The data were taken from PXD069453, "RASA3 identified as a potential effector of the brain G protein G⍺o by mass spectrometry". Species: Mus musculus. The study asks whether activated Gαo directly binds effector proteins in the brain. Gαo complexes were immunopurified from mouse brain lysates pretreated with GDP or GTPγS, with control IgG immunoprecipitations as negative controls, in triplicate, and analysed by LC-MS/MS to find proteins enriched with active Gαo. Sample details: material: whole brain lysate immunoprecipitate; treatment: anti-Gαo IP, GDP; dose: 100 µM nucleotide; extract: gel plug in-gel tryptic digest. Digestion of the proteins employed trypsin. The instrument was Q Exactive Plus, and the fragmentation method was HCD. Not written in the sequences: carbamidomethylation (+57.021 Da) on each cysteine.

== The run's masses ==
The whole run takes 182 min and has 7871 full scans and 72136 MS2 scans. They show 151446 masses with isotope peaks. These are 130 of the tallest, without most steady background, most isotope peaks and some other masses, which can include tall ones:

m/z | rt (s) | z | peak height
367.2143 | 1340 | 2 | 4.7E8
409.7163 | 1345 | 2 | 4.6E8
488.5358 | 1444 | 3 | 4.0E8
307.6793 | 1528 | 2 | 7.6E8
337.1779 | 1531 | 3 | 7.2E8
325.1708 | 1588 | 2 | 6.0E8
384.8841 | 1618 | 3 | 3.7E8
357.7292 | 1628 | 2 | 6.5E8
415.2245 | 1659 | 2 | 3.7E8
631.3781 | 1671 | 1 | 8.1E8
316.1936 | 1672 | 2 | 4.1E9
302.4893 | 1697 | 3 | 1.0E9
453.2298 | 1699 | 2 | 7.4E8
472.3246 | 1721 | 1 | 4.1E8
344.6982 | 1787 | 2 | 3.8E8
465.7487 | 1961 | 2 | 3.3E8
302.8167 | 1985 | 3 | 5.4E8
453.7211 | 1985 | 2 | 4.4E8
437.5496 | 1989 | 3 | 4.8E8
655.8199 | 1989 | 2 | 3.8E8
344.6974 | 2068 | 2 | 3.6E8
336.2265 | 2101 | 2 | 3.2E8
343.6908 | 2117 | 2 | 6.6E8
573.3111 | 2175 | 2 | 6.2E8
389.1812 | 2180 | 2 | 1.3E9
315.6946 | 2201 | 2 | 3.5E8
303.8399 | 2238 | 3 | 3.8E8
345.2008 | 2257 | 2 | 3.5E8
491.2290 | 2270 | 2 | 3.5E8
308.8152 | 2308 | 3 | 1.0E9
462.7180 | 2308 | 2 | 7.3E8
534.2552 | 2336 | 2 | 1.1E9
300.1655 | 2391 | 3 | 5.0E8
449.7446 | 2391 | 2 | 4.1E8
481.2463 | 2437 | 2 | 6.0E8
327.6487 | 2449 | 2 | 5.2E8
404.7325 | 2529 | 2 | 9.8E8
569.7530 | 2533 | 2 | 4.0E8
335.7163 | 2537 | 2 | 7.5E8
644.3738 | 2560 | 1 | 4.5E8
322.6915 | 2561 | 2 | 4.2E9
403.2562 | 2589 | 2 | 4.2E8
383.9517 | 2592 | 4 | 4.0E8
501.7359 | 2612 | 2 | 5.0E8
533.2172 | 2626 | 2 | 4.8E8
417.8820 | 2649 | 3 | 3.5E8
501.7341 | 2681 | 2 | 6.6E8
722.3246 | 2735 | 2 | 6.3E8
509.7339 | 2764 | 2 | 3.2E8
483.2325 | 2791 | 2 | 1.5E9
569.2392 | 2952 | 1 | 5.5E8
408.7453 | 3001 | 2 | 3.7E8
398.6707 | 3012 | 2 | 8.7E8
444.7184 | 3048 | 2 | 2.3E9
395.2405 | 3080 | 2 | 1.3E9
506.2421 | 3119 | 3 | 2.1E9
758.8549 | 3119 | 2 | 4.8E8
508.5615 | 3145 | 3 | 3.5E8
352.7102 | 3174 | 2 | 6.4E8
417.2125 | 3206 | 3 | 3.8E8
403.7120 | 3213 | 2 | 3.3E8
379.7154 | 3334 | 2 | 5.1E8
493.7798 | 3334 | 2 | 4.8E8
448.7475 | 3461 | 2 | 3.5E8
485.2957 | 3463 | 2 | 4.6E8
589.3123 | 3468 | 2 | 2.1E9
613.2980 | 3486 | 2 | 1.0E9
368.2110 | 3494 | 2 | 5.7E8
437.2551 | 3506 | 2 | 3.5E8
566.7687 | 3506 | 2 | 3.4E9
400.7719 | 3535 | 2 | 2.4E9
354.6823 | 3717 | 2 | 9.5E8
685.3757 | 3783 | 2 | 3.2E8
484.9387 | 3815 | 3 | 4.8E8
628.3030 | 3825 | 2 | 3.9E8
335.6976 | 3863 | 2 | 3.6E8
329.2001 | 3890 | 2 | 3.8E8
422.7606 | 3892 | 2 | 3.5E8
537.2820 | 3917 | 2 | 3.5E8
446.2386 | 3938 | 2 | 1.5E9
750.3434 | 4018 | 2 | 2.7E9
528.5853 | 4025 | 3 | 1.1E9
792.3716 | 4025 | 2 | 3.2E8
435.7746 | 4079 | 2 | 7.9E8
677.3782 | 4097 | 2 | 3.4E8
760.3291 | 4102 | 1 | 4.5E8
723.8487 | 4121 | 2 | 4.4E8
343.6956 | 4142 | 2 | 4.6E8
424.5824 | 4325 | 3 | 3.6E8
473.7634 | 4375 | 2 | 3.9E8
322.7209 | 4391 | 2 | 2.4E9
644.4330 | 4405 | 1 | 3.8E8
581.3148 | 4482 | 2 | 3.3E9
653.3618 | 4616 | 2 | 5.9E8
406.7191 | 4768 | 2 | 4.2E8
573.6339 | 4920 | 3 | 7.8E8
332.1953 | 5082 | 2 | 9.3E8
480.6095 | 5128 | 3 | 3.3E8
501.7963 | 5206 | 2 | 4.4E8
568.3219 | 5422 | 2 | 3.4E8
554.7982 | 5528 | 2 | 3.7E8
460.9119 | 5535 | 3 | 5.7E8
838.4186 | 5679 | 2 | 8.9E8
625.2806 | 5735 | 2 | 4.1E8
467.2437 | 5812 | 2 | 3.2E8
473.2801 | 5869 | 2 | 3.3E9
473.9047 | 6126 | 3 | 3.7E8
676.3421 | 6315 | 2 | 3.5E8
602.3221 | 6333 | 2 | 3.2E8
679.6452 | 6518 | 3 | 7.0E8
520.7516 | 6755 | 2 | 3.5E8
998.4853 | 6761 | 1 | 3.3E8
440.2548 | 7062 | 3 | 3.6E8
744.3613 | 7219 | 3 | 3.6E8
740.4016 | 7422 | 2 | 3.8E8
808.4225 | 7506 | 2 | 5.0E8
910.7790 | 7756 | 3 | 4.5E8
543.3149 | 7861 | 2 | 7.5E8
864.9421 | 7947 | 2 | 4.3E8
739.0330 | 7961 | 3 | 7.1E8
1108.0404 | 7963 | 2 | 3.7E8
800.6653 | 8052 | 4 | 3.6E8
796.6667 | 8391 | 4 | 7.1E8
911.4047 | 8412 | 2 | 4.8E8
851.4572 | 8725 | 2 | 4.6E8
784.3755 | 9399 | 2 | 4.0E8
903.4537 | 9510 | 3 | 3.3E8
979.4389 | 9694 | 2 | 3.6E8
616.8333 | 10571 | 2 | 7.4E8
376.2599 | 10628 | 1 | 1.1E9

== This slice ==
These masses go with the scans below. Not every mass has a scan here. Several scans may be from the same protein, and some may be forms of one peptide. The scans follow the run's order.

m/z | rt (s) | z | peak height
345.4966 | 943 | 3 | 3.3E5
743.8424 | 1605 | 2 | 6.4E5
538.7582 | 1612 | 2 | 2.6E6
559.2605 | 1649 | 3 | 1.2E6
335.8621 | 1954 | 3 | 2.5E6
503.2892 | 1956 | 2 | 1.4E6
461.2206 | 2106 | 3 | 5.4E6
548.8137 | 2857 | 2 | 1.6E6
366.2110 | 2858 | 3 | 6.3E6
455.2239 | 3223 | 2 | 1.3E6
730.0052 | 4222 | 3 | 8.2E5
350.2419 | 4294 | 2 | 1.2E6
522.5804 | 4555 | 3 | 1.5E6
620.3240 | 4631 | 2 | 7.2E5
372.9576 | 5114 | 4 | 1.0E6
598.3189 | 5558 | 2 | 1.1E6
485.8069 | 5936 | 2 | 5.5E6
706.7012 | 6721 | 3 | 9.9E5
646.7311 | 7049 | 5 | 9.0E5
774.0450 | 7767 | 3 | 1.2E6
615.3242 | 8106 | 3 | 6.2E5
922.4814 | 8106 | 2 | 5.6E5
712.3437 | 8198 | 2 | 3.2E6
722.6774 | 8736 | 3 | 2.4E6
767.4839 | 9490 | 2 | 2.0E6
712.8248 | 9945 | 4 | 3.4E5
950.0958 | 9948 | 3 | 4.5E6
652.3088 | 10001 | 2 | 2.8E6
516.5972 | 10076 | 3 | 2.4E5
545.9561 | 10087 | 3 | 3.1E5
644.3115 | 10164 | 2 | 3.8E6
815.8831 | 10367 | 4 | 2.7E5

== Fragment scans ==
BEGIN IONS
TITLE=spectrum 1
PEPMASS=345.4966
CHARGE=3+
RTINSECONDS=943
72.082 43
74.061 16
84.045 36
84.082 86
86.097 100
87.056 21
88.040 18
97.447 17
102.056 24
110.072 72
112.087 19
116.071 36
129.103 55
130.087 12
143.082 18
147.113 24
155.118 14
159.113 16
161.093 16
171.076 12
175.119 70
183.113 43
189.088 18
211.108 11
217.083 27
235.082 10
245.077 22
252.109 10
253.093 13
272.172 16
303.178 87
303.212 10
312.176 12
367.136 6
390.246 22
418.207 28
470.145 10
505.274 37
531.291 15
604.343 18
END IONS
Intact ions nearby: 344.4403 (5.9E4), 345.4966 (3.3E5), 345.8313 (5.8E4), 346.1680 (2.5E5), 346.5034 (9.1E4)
Labelled peaks: 175.119 is y1; 303.178 is y2; 418.207 is y3; 531.291 is y4; 252.109 is b2; 367.136 is b3; 235.082 is b2-NH3; 87.056 is a1; 84.045 is imm Q-NH3; 86.097 is imm L/I; 88.040 is imm D; 110.072 is imm H; 112.087 is imm R-NH3
Suggested sequence: NHDHLDQR
How sure: confident, 99%

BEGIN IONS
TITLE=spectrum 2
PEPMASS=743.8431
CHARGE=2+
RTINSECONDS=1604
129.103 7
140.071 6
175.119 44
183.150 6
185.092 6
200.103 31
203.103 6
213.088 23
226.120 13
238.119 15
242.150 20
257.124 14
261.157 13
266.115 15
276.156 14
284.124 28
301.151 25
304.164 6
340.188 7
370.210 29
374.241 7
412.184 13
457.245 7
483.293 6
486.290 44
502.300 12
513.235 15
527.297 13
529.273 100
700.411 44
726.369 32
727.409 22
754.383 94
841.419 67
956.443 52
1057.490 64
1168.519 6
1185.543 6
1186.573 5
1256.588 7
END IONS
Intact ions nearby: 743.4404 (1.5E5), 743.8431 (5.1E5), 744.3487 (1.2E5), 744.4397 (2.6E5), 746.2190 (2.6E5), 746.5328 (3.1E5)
Labelled peaks: 175.119 is y1; 304.164 is y2; 529.273 is y4; 754.383 is y6; 841.419 is y7; 956.443 is y8; 1057.490 is y9; 1185.543 is y10; 1256.588 is y11; 1168.519 is y10-NH3; 213.088 is b2-H2O; 284.124 is b3-H2O; 412.184 is b4-H2O; 513.235 is b5-H2O; 203.103 is a2; 185.092 is internal SP; 200.103 is internal AQ; 226.120 is internal PQ; 301.151 is internal TAQ
Suggested sequence: ETAQTDSPQPQER
How sure: confident, 99%

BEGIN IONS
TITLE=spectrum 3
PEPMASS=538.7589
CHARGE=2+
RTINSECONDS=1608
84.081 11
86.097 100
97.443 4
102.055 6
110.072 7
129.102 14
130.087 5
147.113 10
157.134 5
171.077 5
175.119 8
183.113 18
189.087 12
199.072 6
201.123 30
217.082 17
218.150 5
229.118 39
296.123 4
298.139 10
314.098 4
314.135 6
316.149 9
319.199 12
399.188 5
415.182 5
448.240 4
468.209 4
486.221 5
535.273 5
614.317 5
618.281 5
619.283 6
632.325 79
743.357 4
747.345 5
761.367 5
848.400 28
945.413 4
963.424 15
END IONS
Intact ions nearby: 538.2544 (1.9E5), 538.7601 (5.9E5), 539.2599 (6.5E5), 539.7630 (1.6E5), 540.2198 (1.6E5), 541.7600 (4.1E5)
Labelled peaks: 147.113 is y1; 218.150 is y2; 319.199 is y3; 448.240 is y4; 535.273 is y5; 632.325 is y6; 761.367 is y7; 848.400 is y8; 963.424 is y9; 229.118 is b2; 316.149 is b3; 129.102 is y1-H2O; 130.087 is y1-NH3; 614.317 is y6-H2O; 743.357 is y7-H2O; 945.413 is y9-H2O; 298.139 is b3-H2O; 201.123 is a2; 189.087 is internal SE-CO; 199.072 is internal SE-H2O; 217.082 is internal SE; 296.123 is internal SEP-H2O; 314.135 is internal SEP; 415.182 is internal PSET; 486.221 is internal PSETA; 84.081 is imm K-NH3; 86.097 is imm L/I; 102.055 is imm E
Suggested sequence: LDSEPSETAK
How sure: confident, 99%

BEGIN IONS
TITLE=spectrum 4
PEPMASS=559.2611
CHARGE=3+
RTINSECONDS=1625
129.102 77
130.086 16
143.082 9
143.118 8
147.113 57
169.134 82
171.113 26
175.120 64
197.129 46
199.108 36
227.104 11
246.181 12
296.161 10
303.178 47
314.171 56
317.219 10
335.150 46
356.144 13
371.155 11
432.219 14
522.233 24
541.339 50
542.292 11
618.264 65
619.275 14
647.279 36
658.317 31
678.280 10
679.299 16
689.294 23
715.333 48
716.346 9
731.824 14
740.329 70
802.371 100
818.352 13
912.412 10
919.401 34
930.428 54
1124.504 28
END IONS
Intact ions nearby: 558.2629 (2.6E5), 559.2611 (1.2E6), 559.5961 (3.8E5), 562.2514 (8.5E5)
Labelled peaks: 175.120 is y1; 303.178 is y2; 432.219 is y3; 658.317 is y5; 715.333 is y6; 802.371 is y7; 930.428 is y8; 1124.504 is y10; 740.329 is y13^2+; 197.129 is b2; 912.412 is y8-H2O; 618.264 is y11-H2O^2+; 731.824 is y13-NH3^2+; 169.134 is a2; 199.108 is internal PE-CO; 227.104 is internal PE; 356.144 is internal PEE; 371.155 is internal SGPE; 647.279 is internal PPEEGH; 678.280 is internal PEEGHQ
Suggested sequence: VPPEEGHQSGPEEQR
How sure: confident, 99%

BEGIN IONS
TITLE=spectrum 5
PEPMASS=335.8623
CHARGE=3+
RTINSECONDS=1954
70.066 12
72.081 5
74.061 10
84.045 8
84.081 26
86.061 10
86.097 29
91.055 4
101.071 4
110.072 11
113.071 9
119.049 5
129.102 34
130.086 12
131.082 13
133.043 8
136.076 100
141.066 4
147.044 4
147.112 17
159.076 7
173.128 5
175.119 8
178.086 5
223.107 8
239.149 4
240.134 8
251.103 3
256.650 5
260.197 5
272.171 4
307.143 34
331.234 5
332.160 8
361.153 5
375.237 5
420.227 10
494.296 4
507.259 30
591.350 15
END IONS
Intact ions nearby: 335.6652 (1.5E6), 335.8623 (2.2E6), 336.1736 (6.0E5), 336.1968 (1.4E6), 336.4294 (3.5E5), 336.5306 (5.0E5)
Labelled peaks: 147.112 is y1; 74.061 is y1^2+; 260.197 is y2; 331.234 is y3; 494.296 is y4; 591.350 is y5; 159.076 is b2; 129.102 is y1-H2O; 130.086 is y1-NH3; 141.066 is b2-H2O; 131.082 is a2; 332.160 is internal PYA; 70.066 is imm P; 84.045 is imm Q-NH3; 84.081 is imm K-NH3; 86.097 is imm L/I; 101.071 is imm Q; 136.076 is imm Y
Suggested sequence: GTQKPYALK
How sure: confident, 99%

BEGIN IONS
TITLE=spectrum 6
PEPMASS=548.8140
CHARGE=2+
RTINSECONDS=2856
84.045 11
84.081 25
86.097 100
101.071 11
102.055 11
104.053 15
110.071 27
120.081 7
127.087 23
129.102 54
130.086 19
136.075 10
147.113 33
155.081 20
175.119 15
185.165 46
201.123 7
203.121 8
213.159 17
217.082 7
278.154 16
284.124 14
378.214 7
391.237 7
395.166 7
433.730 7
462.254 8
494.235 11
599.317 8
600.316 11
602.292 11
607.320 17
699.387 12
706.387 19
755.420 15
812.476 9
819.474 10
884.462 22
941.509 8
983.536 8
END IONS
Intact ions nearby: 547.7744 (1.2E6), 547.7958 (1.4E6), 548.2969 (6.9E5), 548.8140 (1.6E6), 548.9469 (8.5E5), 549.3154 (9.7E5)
Labelled peaks: 147.113 is y1; 278.154 is y2; 391.237 is y3; 755.420 is y6; 378.214 is y6^2+; 884.462 is y7; 983.536 is y8; 213.159 is b2; 607.320 is b5; 706.387 is b6; 819.474 is b7; 129.102 is y1-H2O; 130.086 is y1-NH3; 433.730 is y7-H2O^2+; 185.165 is a2; 395.166 is internal EHQ; 494.235 is internal VEHQ; 84.045 is imm E-H2O; 84.081 is imm K-NH3; 86.097 is imm L/I; 101.071 is imm Q; 102.055 is imm E; 104.053 is imm M; 110.071 is imm H
Suggested sequence: IVEHQVLMK
How sure: confident, 99%

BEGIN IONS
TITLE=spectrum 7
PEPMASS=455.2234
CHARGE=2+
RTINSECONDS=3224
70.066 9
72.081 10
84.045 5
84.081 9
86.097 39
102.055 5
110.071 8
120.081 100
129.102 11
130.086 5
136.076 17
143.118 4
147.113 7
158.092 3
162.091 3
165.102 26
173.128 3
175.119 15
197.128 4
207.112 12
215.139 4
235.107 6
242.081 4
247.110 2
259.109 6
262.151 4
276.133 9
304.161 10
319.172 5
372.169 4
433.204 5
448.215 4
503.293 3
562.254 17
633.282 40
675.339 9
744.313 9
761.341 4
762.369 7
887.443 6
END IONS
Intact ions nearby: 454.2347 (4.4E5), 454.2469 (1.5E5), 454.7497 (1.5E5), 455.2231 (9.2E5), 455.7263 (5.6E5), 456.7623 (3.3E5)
Labelled peaks: 175.119 is y1; 319.172 is y3; 448.215 is y4; 562.254 is y5; 675.339 is y6; 762.369 is y7; 235.107 is b2; 158.092 is y1-NH3; 207.112 is a2; 84.045 is imm E-H2O; 86.097 is imm L/I; 102.055 is imm E; 120.081 is imm F
Suggested sequence: FSLNESGR
How sure: confident, 99%

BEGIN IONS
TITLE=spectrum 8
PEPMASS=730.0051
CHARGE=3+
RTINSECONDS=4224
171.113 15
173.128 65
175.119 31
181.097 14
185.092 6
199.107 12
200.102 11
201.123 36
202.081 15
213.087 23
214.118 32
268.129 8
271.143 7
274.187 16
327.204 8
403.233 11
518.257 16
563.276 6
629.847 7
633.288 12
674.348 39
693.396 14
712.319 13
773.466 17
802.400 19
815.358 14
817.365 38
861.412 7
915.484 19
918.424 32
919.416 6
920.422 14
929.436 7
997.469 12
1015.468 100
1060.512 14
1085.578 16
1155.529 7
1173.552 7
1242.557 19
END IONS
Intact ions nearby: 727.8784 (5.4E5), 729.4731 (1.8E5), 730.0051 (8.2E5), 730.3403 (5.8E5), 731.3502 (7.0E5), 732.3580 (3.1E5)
Labelled peaks: 175.119 is y1; 274.187 is y2; 403.233 is y3; 518.257 is y4; 633.288 is y5; 817.365 is y7; 918.424 is y8; 201.123 is b2; 815.358 is b8; 1015.468 is b10; 1173.552 is b12; 712.319 is y6-H2O; 1242.557 is y12-H2O; 997.469 is b10-H2O; 1155.529 is b12-H2O; 173.128 is a2; 171.113 is internal TP-CO; 181.097 is internal TP-H2O; 185.092 is internal SP; 199.107 is internal TP; 202.081 is internal SN; 213.087 is internal PD
Suggested sequence: SLSNSNPDISGTPTSPDDEVR
How sure: confident, 99%

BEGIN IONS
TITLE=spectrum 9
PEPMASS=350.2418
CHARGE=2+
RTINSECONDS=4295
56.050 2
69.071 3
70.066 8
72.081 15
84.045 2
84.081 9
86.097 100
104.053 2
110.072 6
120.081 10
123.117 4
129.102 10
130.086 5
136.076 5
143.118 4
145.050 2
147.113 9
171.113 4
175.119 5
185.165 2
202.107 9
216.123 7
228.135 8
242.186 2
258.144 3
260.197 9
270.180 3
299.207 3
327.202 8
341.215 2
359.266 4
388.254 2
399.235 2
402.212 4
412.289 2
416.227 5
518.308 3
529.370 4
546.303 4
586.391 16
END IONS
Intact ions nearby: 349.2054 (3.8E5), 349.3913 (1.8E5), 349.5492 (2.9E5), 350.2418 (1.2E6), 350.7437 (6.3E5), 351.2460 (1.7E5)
Labelled peaks: 147.113 is y1; 260.197 is y2; 359.266 is y3; 529.370 is y5; 586.391 is y6; 171.113 is b2; 228.135 is b3; 341.215 is b4; 129.102 is y1-H2O; 130.086 is y1-NH3; 242.186 is y2-H2O; 143.118 is a2; 270.180 is internal GIV; 327.202 is internal GGIV; 72.081 is imm V; 84.081 is imm K-NH3; 86.097 is imm L/I
Suggested sequence: LGGIVLK
How sure: fairly confident, 85%

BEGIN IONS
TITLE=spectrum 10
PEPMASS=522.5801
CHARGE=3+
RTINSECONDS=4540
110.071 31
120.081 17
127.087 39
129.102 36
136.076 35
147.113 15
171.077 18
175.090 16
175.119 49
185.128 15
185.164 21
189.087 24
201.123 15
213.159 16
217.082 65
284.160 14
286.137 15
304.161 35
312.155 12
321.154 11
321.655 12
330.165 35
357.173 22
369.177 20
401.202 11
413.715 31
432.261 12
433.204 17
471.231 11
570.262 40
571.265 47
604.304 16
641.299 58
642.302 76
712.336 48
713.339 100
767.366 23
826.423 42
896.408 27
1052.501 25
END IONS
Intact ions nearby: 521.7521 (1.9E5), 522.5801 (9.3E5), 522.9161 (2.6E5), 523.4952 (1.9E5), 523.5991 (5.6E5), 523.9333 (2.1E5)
Labelled peaks: 175.119 is y1; 304.161 is y2; 712.336 is y6; 312.155 is b3; 767.366 is b7; 284.160 is a3; 110.071 is imm H
Suggested sequence: VPDRDSPSHSSPER
How sure: fairly confident, 90%

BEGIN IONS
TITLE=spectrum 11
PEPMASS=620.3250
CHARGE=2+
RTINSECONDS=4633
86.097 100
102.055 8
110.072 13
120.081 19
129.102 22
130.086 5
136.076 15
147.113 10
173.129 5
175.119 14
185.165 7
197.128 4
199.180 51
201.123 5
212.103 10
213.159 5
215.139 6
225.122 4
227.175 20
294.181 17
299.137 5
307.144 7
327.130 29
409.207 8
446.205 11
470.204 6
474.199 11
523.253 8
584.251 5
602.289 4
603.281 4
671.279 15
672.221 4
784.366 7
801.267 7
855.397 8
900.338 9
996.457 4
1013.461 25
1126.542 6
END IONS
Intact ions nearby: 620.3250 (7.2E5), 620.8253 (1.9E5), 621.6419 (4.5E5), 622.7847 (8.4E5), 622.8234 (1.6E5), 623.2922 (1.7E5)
Labelled peaks: 147.113 is y1; 307.144 is y2; 470.204 is y3; 584.251 is y4; 671.279 is y5; 784.366 is y6; 855.397 is y7; 1013.461 is y9; 1126.542 is y10; 227.175 is b2; 129.102 is y1-H2O; 130.086 is y1-NH3; 996.457 is y9-NH3; 199.180 is a2; 173.129 is internal IS-CO; 201.123 is internal IS; 86.097 is imm L/I; 136.076 is imm Y
Suggested sequence: ILGTAISNYCK
How sure: confident, 99%

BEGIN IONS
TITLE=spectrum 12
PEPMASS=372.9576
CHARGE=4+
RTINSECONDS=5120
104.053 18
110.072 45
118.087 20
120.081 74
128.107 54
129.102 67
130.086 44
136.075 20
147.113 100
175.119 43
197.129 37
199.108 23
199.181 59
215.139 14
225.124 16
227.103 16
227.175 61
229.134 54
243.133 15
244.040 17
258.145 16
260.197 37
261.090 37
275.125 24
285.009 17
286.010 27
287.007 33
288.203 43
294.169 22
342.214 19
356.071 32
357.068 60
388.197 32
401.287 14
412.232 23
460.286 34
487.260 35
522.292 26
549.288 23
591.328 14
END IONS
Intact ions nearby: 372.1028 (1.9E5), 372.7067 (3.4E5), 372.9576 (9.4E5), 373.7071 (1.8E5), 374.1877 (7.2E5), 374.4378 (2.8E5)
Labelled peaks: 147.113 is y1; 412.232 is y3; 549.288 is y4; 388.197 is y6^2+; 227.175 is b2; 487.260 is b4; 129.102 is y1-H2O; 130.086 is y1-NH3; 258.145 is y2-NH3; 199.181 is a2; 104.053 is imm M; 110.072 is imm H
Suggested sequence: LLMEIIPEHHQK isolated at M+1
How sure: confident, 99%

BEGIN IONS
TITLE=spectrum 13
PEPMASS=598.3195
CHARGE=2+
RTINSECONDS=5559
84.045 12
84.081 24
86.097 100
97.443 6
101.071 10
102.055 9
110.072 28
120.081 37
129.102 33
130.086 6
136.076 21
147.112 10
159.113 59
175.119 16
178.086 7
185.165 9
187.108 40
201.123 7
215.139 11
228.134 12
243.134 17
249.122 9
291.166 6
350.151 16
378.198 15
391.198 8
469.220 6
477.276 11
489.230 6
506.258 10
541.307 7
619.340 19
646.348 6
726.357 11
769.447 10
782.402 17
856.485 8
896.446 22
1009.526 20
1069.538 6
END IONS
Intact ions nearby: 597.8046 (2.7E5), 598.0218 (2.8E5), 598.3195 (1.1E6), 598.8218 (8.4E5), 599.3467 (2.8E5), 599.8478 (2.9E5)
Labelled peaks: 147.112 is y1; 291.166 is y3; 378.198 is y4; 506.258 is y5; 619.340 is y6; 782.402 is y7; 896.446 is y8; 1009.526 is y9; 187.108 is b2; 129.102 is y1-H2O; 130.086 is y1-NH3; 489.230 is y5-NH3; 159.113 is a2; 228.134 is internal LN; 391.198 is internal LNY; 84.045 is imm Q-NH3; 84.081 is imm K-NH3; 86.097 is imm L/I; 101.071 is imm Q; 136.076 is imm Y
Suggested sequence: SVLNYLQSSGK
How sure: confident, 99%

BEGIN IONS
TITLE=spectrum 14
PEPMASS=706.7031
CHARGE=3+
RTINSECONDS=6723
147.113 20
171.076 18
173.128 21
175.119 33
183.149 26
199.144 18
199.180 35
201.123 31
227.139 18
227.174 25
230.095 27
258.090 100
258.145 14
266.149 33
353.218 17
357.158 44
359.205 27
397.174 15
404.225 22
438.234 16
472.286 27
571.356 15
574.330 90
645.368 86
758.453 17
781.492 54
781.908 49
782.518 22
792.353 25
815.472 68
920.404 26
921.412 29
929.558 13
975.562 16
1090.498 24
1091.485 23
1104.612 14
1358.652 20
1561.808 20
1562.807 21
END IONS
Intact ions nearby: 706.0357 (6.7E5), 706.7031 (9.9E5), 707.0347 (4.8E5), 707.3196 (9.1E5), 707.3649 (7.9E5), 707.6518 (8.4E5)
Labelled peaks: 175.119 is y1; 359.205 is y3; 472.286 is y4; 571.356 is y5; 781.492 is y7; 975.562 is y9; 1104.612 is y10; 1561.808 is y14; 201.123 is b2; 173.128 is a2; 357.158 is internal PCV; 1562.807 is y14 M+1
Suggested sequence: VTPCVPCSLEGHPLVLPSR
How sure: fairly confident, 90%

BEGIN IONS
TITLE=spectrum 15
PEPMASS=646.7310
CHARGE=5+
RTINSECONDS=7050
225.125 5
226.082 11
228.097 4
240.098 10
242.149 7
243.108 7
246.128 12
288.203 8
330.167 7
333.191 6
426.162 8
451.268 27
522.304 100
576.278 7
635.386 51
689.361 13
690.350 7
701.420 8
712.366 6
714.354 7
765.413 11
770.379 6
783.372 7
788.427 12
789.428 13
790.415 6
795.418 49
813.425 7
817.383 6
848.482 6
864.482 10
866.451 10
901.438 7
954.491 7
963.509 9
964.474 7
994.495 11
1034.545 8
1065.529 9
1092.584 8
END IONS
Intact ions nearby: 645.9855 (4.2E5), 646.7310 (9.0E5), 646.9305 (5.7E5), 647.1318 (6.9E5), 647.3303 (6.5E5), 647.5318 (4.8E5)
Labelled peaks: 288.203 is y2; 451.268 is y3; 522.304 is y4; 635.386 is y5; 795.418 is y6; 866.451 is y7; 228.097 is b2; 689.361 is b6; 790.415 is b7; 817.383 is y14-H2O^2+; 1065.529 is b19-H2O^2+
Suggested sequence: [Delta:H(2)C(2)]-NSKPVHTTILNPHIHLM[Oxidation]GDESACIAYIR
How sure: doubtful, 35%

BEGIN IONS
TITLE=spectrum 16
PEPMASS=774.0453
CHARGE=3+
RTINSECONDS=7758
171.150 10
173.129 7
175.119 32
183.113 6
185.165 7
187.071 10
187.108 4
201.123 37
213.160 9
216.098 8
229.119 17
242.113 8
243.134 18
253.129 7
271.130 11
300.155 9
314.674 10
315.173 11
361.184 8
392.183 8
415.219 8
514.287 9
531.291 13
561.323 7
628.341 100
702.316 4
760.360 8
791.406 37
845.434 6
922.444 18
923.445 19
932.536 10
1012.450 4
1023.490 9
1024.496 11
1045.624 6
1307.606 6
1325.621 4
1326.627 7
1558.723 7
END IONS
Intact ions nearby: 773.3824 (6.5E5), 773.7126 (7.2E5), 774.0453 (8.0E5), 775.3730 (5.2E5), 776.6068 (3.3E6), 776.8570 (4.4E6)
Labelled peaks: nothing assigned
Suggested sequence: unassigned

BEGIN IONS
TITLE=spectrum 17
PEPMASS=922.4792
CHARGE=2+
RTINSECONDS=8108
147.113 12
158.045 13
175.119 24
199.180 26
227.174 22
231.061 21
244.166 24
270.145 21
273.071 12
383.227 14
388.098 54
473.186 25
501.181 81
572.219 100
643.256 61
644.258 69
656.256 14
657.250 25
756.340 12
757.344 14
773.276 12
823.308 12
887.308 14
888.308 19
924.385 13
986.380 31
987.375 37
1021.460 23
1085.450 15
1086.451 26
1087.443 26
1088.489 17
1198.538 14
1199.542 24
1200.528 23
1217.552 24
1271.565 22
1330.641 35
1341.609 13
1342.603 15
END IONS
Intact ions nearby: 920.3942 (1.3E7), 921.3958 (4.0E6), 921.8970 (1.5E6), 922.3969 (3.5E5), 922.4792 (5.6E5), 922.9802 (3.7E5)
Labelled peaks: 147.113 is y1; 244.166 is y2; 1217.552 is y10; 1330.641 is y11; 227.174 is b2; 1199.542 is y10-H2O; 1200.528 is y10-NH3; 383.227 is b4-H2O; 199.180 is a2
Suggested sequence: LLSSILEEQLDEETPK
How sure: fairly confident, 90%

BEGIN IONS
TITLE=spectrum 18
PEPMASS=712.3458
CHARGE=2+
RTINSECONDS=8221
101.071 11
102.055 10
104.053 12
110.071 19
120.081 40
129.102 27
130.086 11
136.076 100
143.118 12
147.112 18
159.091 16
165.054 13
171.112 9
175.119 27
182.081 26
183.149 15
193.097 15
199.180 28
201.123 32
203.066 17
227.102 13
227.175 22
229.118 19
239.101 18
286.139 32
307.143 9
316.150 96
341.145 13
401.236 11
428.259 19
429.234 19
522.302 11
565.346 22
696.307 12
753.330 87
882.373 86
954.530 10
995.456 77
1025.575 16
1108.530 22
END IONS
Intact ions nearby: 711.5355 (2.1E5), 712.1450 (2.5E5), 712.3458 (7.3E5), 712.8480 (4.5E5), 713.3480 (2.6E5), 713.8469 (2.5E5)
Labelled peaks: 175.119 is y1; 882.373 is y8; 995.456 is y9; 1108.530 is y10; 201.123 is b2; 316.150 is b3; 429.234 is b4; 401.236 is a4; 102.055 is imm E
Suggested sequence: SLDLISTTSEDSR
How sure: tentative, 60%

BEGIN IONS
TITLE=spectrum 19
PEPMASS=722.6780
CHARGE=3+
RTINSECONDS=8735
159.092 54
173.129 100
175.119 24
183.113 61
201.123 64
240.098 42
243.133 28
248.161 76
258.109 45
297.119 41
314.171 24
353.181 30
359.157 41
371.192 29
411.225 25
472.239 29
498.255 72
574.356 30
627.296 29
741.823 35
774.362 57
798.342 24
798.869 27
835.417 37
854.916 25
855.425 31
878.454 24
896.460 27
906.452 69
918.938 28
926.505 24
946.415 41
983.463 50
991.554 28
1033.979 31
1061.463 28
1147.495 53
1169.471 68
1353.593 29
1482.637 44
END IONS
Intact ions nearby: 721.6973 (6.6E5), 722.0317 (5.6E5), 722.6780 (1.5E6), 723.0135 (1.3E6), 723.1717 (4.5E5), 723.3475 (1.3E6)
Labelled peaks: nothing assigned
Suggested sequence: unassigned

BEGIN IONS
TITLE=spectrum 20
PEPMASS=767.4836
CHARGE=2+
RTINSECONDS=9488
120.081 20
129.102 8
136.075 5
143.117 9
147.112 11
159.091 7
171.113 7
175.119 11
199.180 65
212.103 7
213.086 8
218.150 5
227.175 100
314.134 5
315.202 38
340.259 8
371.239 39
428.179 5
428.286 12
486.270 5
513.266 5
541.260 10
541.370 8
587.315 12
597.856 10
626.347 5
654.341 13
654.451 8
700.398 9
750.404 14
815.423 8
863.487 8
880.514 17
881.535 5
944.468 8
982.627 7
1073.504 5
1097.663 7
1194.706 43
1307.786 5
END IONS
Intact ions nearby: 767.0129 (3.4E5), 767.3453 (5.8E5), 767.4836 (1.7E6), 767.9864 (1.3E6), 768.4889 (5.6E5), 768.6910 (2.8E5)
Labelled peaks: 147.112 is y1; 218.150 is y2; 315.202 is y3; 428.286 is y4; 541.370 is y5; 654.451 is y6; 982.627 is y9; 1097.663 is y10; 1194.706 is y11; 597.856 is y11^2+; 1307.786 is y12; 227.175 is b2; 340.259 is b3; 880.514 is b8; 129.102 is y1-H2O; 750.404 is b7-NH3; 863.487 is b8-NH3; 199.180 is a2; 213.086 is internal PD; 314.134 is internal PDT; 428.179 is internal PDTN; 541.260 is internal PDTNL; 654.341 is internal PDTNLL
Suggested sequence: ILLPDTNLLLLPAK
How sure: confident, 99%

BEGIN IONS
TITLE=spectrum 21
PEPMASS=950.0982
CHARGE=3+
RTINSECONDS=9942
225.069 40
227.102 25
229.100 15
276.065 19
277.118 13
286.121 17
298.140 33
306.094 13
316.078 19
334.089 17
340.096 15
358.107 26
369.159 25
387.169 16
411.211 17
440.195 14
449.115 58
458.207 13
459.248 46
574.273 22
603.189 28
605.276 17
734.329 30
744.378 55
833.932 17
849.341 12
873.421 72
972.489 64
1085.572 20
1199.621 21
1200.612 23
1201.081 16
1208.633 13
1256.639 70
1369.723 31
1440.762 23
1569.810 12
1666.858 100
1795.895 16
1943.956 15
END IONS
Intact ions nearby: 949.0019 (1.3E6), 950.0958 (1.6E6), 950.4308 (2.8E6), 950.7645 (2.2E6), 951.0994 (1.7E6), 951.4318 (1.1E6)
Labelled peaks: 459.248 is y3; 574.273 is y4; 744.378 is y6; 873.421 is y7; 972.489 is y8; 1085.572 is y9; 1199.621 is y10; 1256.639 is y11; 1369.723 is y12; 1440.762 is y13; 1569.810 is y14; 1666.858 is y15; 833.932 is y15^2+; 1795.895 is y16; 334.089 is b2; 449.115 is b3; 603.189 is b5; 316.078 is b2-H2O; 306.094 is a2; 227.102 is internal EP; 276.065 is internal CD; 277.118 is internal FE; 286.121 is internal PGM; 298.140 is internal PEA; 387.169 is internal PGMT; 458.207 is internal PGMTA; 605.276 is internal PGMTAF
Suggested sequence: [Delta:H(2)C(2)]-M[Oxidation]CDPGMTAFEPEALGNLVEGLDFHR
How sure: fairly confident, 90%

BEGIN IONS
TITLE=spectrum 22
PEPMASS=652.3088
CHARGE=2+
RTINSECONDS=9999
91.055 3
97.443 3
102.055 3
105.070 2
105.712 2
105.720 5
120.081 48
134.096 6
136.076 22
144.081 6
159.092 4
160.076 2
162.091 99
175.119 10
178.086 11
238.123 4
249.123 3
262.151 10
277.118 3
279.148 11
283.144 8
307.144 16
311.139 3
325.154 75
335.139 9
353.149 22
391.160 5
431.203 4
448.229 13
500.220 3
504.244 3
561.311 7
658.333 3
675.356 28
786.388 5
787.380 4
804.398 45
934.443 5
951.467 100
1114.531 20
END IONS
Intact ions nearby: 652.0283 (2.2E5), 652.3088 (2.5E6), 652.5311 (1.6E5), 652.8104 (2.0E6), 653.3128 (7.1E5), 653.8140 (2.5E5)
Labelled peaks: 175.119 is y1; 262.151 is y2; 448.229 is y3; 561.311 is y4; 675.356 is y5; 804.398 is y6; 951.467 is y7; 1114.531 is y8; 353.149 is b2; 500.220 is b3; 431.203 is y3-NH3; 658.333 is y5-NH3; 786.388 is y6-H2O; 934.443 is y7-NH3; 335.139 is b2-H2O; 162.091 is a1; 325.154 is a2; 249.123 is internal FE-CO; 277.118 is internal FE; 283.144 is internal YF-CO; 311.139 is internal YF; 391.160 is internal FEN; 504.244 is internal FENL; 102.055 is imm E; 120.081 is imm F; 136.076 is imm Y; 159.092 is imm W
Suggested sequence: [Acetyl]-FYFENLWSR
How sure: fairly confident, 85%

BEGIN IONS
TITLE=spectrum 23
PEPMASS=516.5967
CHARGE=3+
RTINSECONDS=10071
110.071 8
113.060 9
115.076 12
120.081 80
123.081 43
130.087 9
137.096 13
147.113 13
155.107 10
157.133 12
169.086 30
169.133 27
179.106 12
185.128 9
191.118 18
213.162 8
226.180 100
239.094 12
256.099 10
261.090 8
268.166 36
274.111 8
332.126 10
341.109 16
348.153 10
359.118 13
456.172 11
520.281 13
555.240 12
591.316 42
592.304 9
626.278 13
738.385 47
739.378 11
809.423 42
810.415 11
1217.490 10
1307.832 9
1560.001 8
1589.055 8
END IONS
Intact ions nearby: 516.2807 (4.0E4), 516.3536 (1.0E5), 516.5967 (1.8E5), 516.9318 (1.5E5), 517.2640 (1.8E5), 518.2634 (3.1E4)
Labelled peaks: nothing assigned
Suggested sequence: unassigned

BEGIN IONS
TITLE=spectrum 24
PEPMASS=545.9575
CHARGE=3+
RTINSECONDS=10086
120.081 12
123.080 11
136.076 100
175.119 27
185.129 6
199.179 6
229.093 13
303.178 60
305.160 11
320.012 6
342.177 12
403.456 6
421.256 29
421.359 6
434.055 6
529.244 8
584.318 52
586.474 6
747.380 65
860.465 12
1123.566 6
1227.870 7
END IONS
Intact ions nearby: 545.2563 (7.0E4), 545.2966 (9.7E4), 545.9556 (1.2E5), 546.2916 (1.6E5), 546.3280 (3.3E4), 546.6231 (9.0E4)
Labelled peaks: 175.119 is y1; 421.256 is y3; 584.318 is y4; 747.380 is y5; 860.465 is y6; 229.093 is b2; 342.177 is b3; 305.160 is y2-NH3; 185.129 is internal LA; 120.081 is imm F; 136.076 is imm Y
Suggested sequence: NNLLASYIYYVFR
How sure: confident, 99%

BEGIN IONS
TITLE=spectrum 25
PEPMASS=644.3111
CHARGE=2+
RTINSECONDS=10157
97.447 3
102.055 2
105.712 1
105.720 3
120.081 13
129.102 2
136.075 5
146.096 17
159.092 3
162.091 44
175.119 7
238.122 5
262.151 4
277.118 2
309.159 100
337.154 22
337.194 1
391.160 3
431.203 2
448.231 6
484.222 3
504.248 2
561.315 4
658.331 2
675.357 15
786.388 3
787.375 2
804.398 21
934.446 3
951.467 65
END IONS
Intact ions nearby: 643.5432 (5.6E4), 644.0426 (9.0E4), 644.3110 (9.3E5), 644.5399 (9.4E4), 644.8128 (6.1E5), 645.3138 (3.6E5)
Against scan 22, the neutral mass is about 16.00 Da lighter. The peaks in common include scan 22's y1, y2, y3, y4, y5, y6 and y7. Shifted by that mass: scan 22's b2 to 337.154, b3 to 484.222.
Labelled peaks: 175.119 is y1; 262.151 is y2; 448.231 is y3; 561.315 is y4; 675.357 is y5; 804.398 is y6; 951.467 is y7; 337.154 is b2; 484.222 is b3; 431.203 is y3-NH3; 658.331 is y5-NH3; 786.388 is y6-H2O; 787.375 is y6-NH3; 934.446 is y7-NH3; 146.096 is a1; 309.159 is a2; 277.118 is internal FE; 391.160 is internal FEN; 504.248 is internal FENL; 102.055 is imm E; 120.081 is imm F; 136.075 is imm Y; 159.092 is imm W
Suggested sequence: [Delta:H(2)C(2)]-FYFENLWSR
How sure: fairly confident, 85%

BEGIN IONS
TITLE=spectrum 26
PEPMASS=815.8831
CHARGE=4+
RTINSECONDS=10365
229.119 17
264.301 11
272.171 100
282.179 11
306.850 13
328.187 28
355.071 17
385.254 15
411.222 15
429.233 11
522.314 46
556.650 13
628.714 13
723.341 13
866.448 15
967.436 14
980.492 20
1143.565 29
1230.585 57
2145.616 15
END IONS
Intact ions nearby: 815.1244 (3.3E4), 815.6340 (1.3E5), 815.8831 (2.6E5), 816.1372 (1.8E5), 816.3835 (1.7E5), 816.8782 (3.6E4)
Labelled peaks: nothing assigned
Suggested sequence: unknown

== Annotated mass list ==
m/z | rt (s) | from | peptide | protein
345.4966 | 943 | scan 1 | NHDHLDQR | Plxna1
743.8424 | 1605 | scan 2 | ETAQTDSPQPQER | Cracd
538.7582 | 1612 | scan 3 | LDSEPSETAK | Cracd
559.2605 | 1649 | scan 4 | VPPEEGHQSGPEEQR | Cracd
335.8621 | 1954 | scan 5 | GTQKPYALK | Camk4
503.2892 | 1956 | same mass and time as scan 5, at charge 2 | GTQKPYALK | Camk4
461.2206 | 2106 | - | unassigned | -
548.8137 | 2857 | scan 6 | IVEHQVLMK | Camk4
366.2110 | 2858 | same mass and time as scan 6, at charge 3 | IVEHQVLMK | Camk4
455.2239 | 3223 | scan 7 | FSLNESGR | Sacs
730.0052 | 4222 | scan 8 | SLSNSNPDISGTPTSPDDEVR | Dock7
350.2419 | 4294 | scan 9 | LGGIVLK | Sacs
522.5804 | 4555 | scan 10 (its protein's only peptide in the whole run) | VPDRDSPSHSSPER | Abr (rests on one peptide)
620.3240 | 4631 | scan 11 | ILGTAISNYCK | Sacs
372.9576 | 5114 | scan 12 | LLMEIIPEHHQK isolated at M+1 | Exoc7
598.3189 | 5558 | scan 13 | SVLNYLQSSGK | Sacs
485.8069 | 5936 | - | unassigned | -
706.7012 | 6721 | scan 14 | VTPCVPCSLEGHPLVLPSR | Sacs
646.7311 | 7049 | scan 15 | [Delta:H(2)C(2)]-NSKPVHTTILNPHIHLM[Oxidation]GDESACIAYIR (only a guess) | Camk2a, if the peptide is right
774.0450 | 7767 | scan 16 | unassigned | -
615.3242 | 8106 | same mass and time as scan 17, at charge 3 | LLSSILEEQLDEETPK | Sacs
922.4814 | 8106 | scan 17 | LLSSILEEQLDEETPK | Sacs
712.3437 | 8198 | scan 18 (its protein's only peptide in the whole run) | SLDLISTTSEDSR (uncertain) | Tas2r131, if the peptide is right (rests on one peptide)
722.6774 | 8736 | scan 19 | unassigned | -
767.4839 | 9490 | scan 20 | ILLPDTNLLLLPAK | Sacs
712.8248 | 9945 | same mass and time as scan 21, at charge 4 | [Delta:H(2)C(2)]-M[Oxidation]CDPGMTAFEPEALGNLVEGLDFHR | Camk2a
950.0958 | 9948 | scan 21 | [Delta:H(2)C(2)]-M[Oxidation]CDPGMTAFEPEALGNLVEGLDFHR | Camk2a
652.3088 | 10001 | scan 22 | [Acetyl]-FYFENLWSR | Camk2a
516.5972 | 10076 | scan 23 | unassigned | -
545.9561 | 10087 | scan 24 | NNLLASYIYYVFR | Dock7
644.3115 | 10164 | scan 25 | [Delta:H(2)C(2)]-FYFENLWSR | Camk2a
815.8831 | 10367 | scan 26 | unassigned | -

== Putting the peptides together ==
- Scans 2, 3 and 4: 3 peptides of Capping protein-inhibiting regulator of actin dynamics (Cracd, Q5PR69). These scans cover residues 301-315, 565-577 and 1058-1067 of its 1291 residues.
- Scans 5 and 6: 2 peptides of Calcium/calmodulin-dependent protein kinase type IV (Camk4, P08414). These scans cover residues 63-71 and 187-195 of its 469 residues.
- Scans 7, 9, 11, 13, 14, 17 and 20: 7 peptides of Sacsin (Sacs, Q9JLC8). These scans cover residues 351-361, 588-598, 849-855, 1834-1841, 2096-2114, 2453-2466 and 3975-3990 of its 4582 residues.
- Scans 8 and 24: 2 peptides of Dedicator of cytokinesis protein 7 (Dock7, Q8R1A4). These scans cover residues 842-854 and 896-916 of its 2130 residues.
- Scans 21, 22 and 25: 2 peptides of Calcium/calmodulin-dependent protein kinase type II subunit alpha (Camk2a, P11798). These scans cover residues 372-405 of its 478 residues. Scan 15 may belong here too.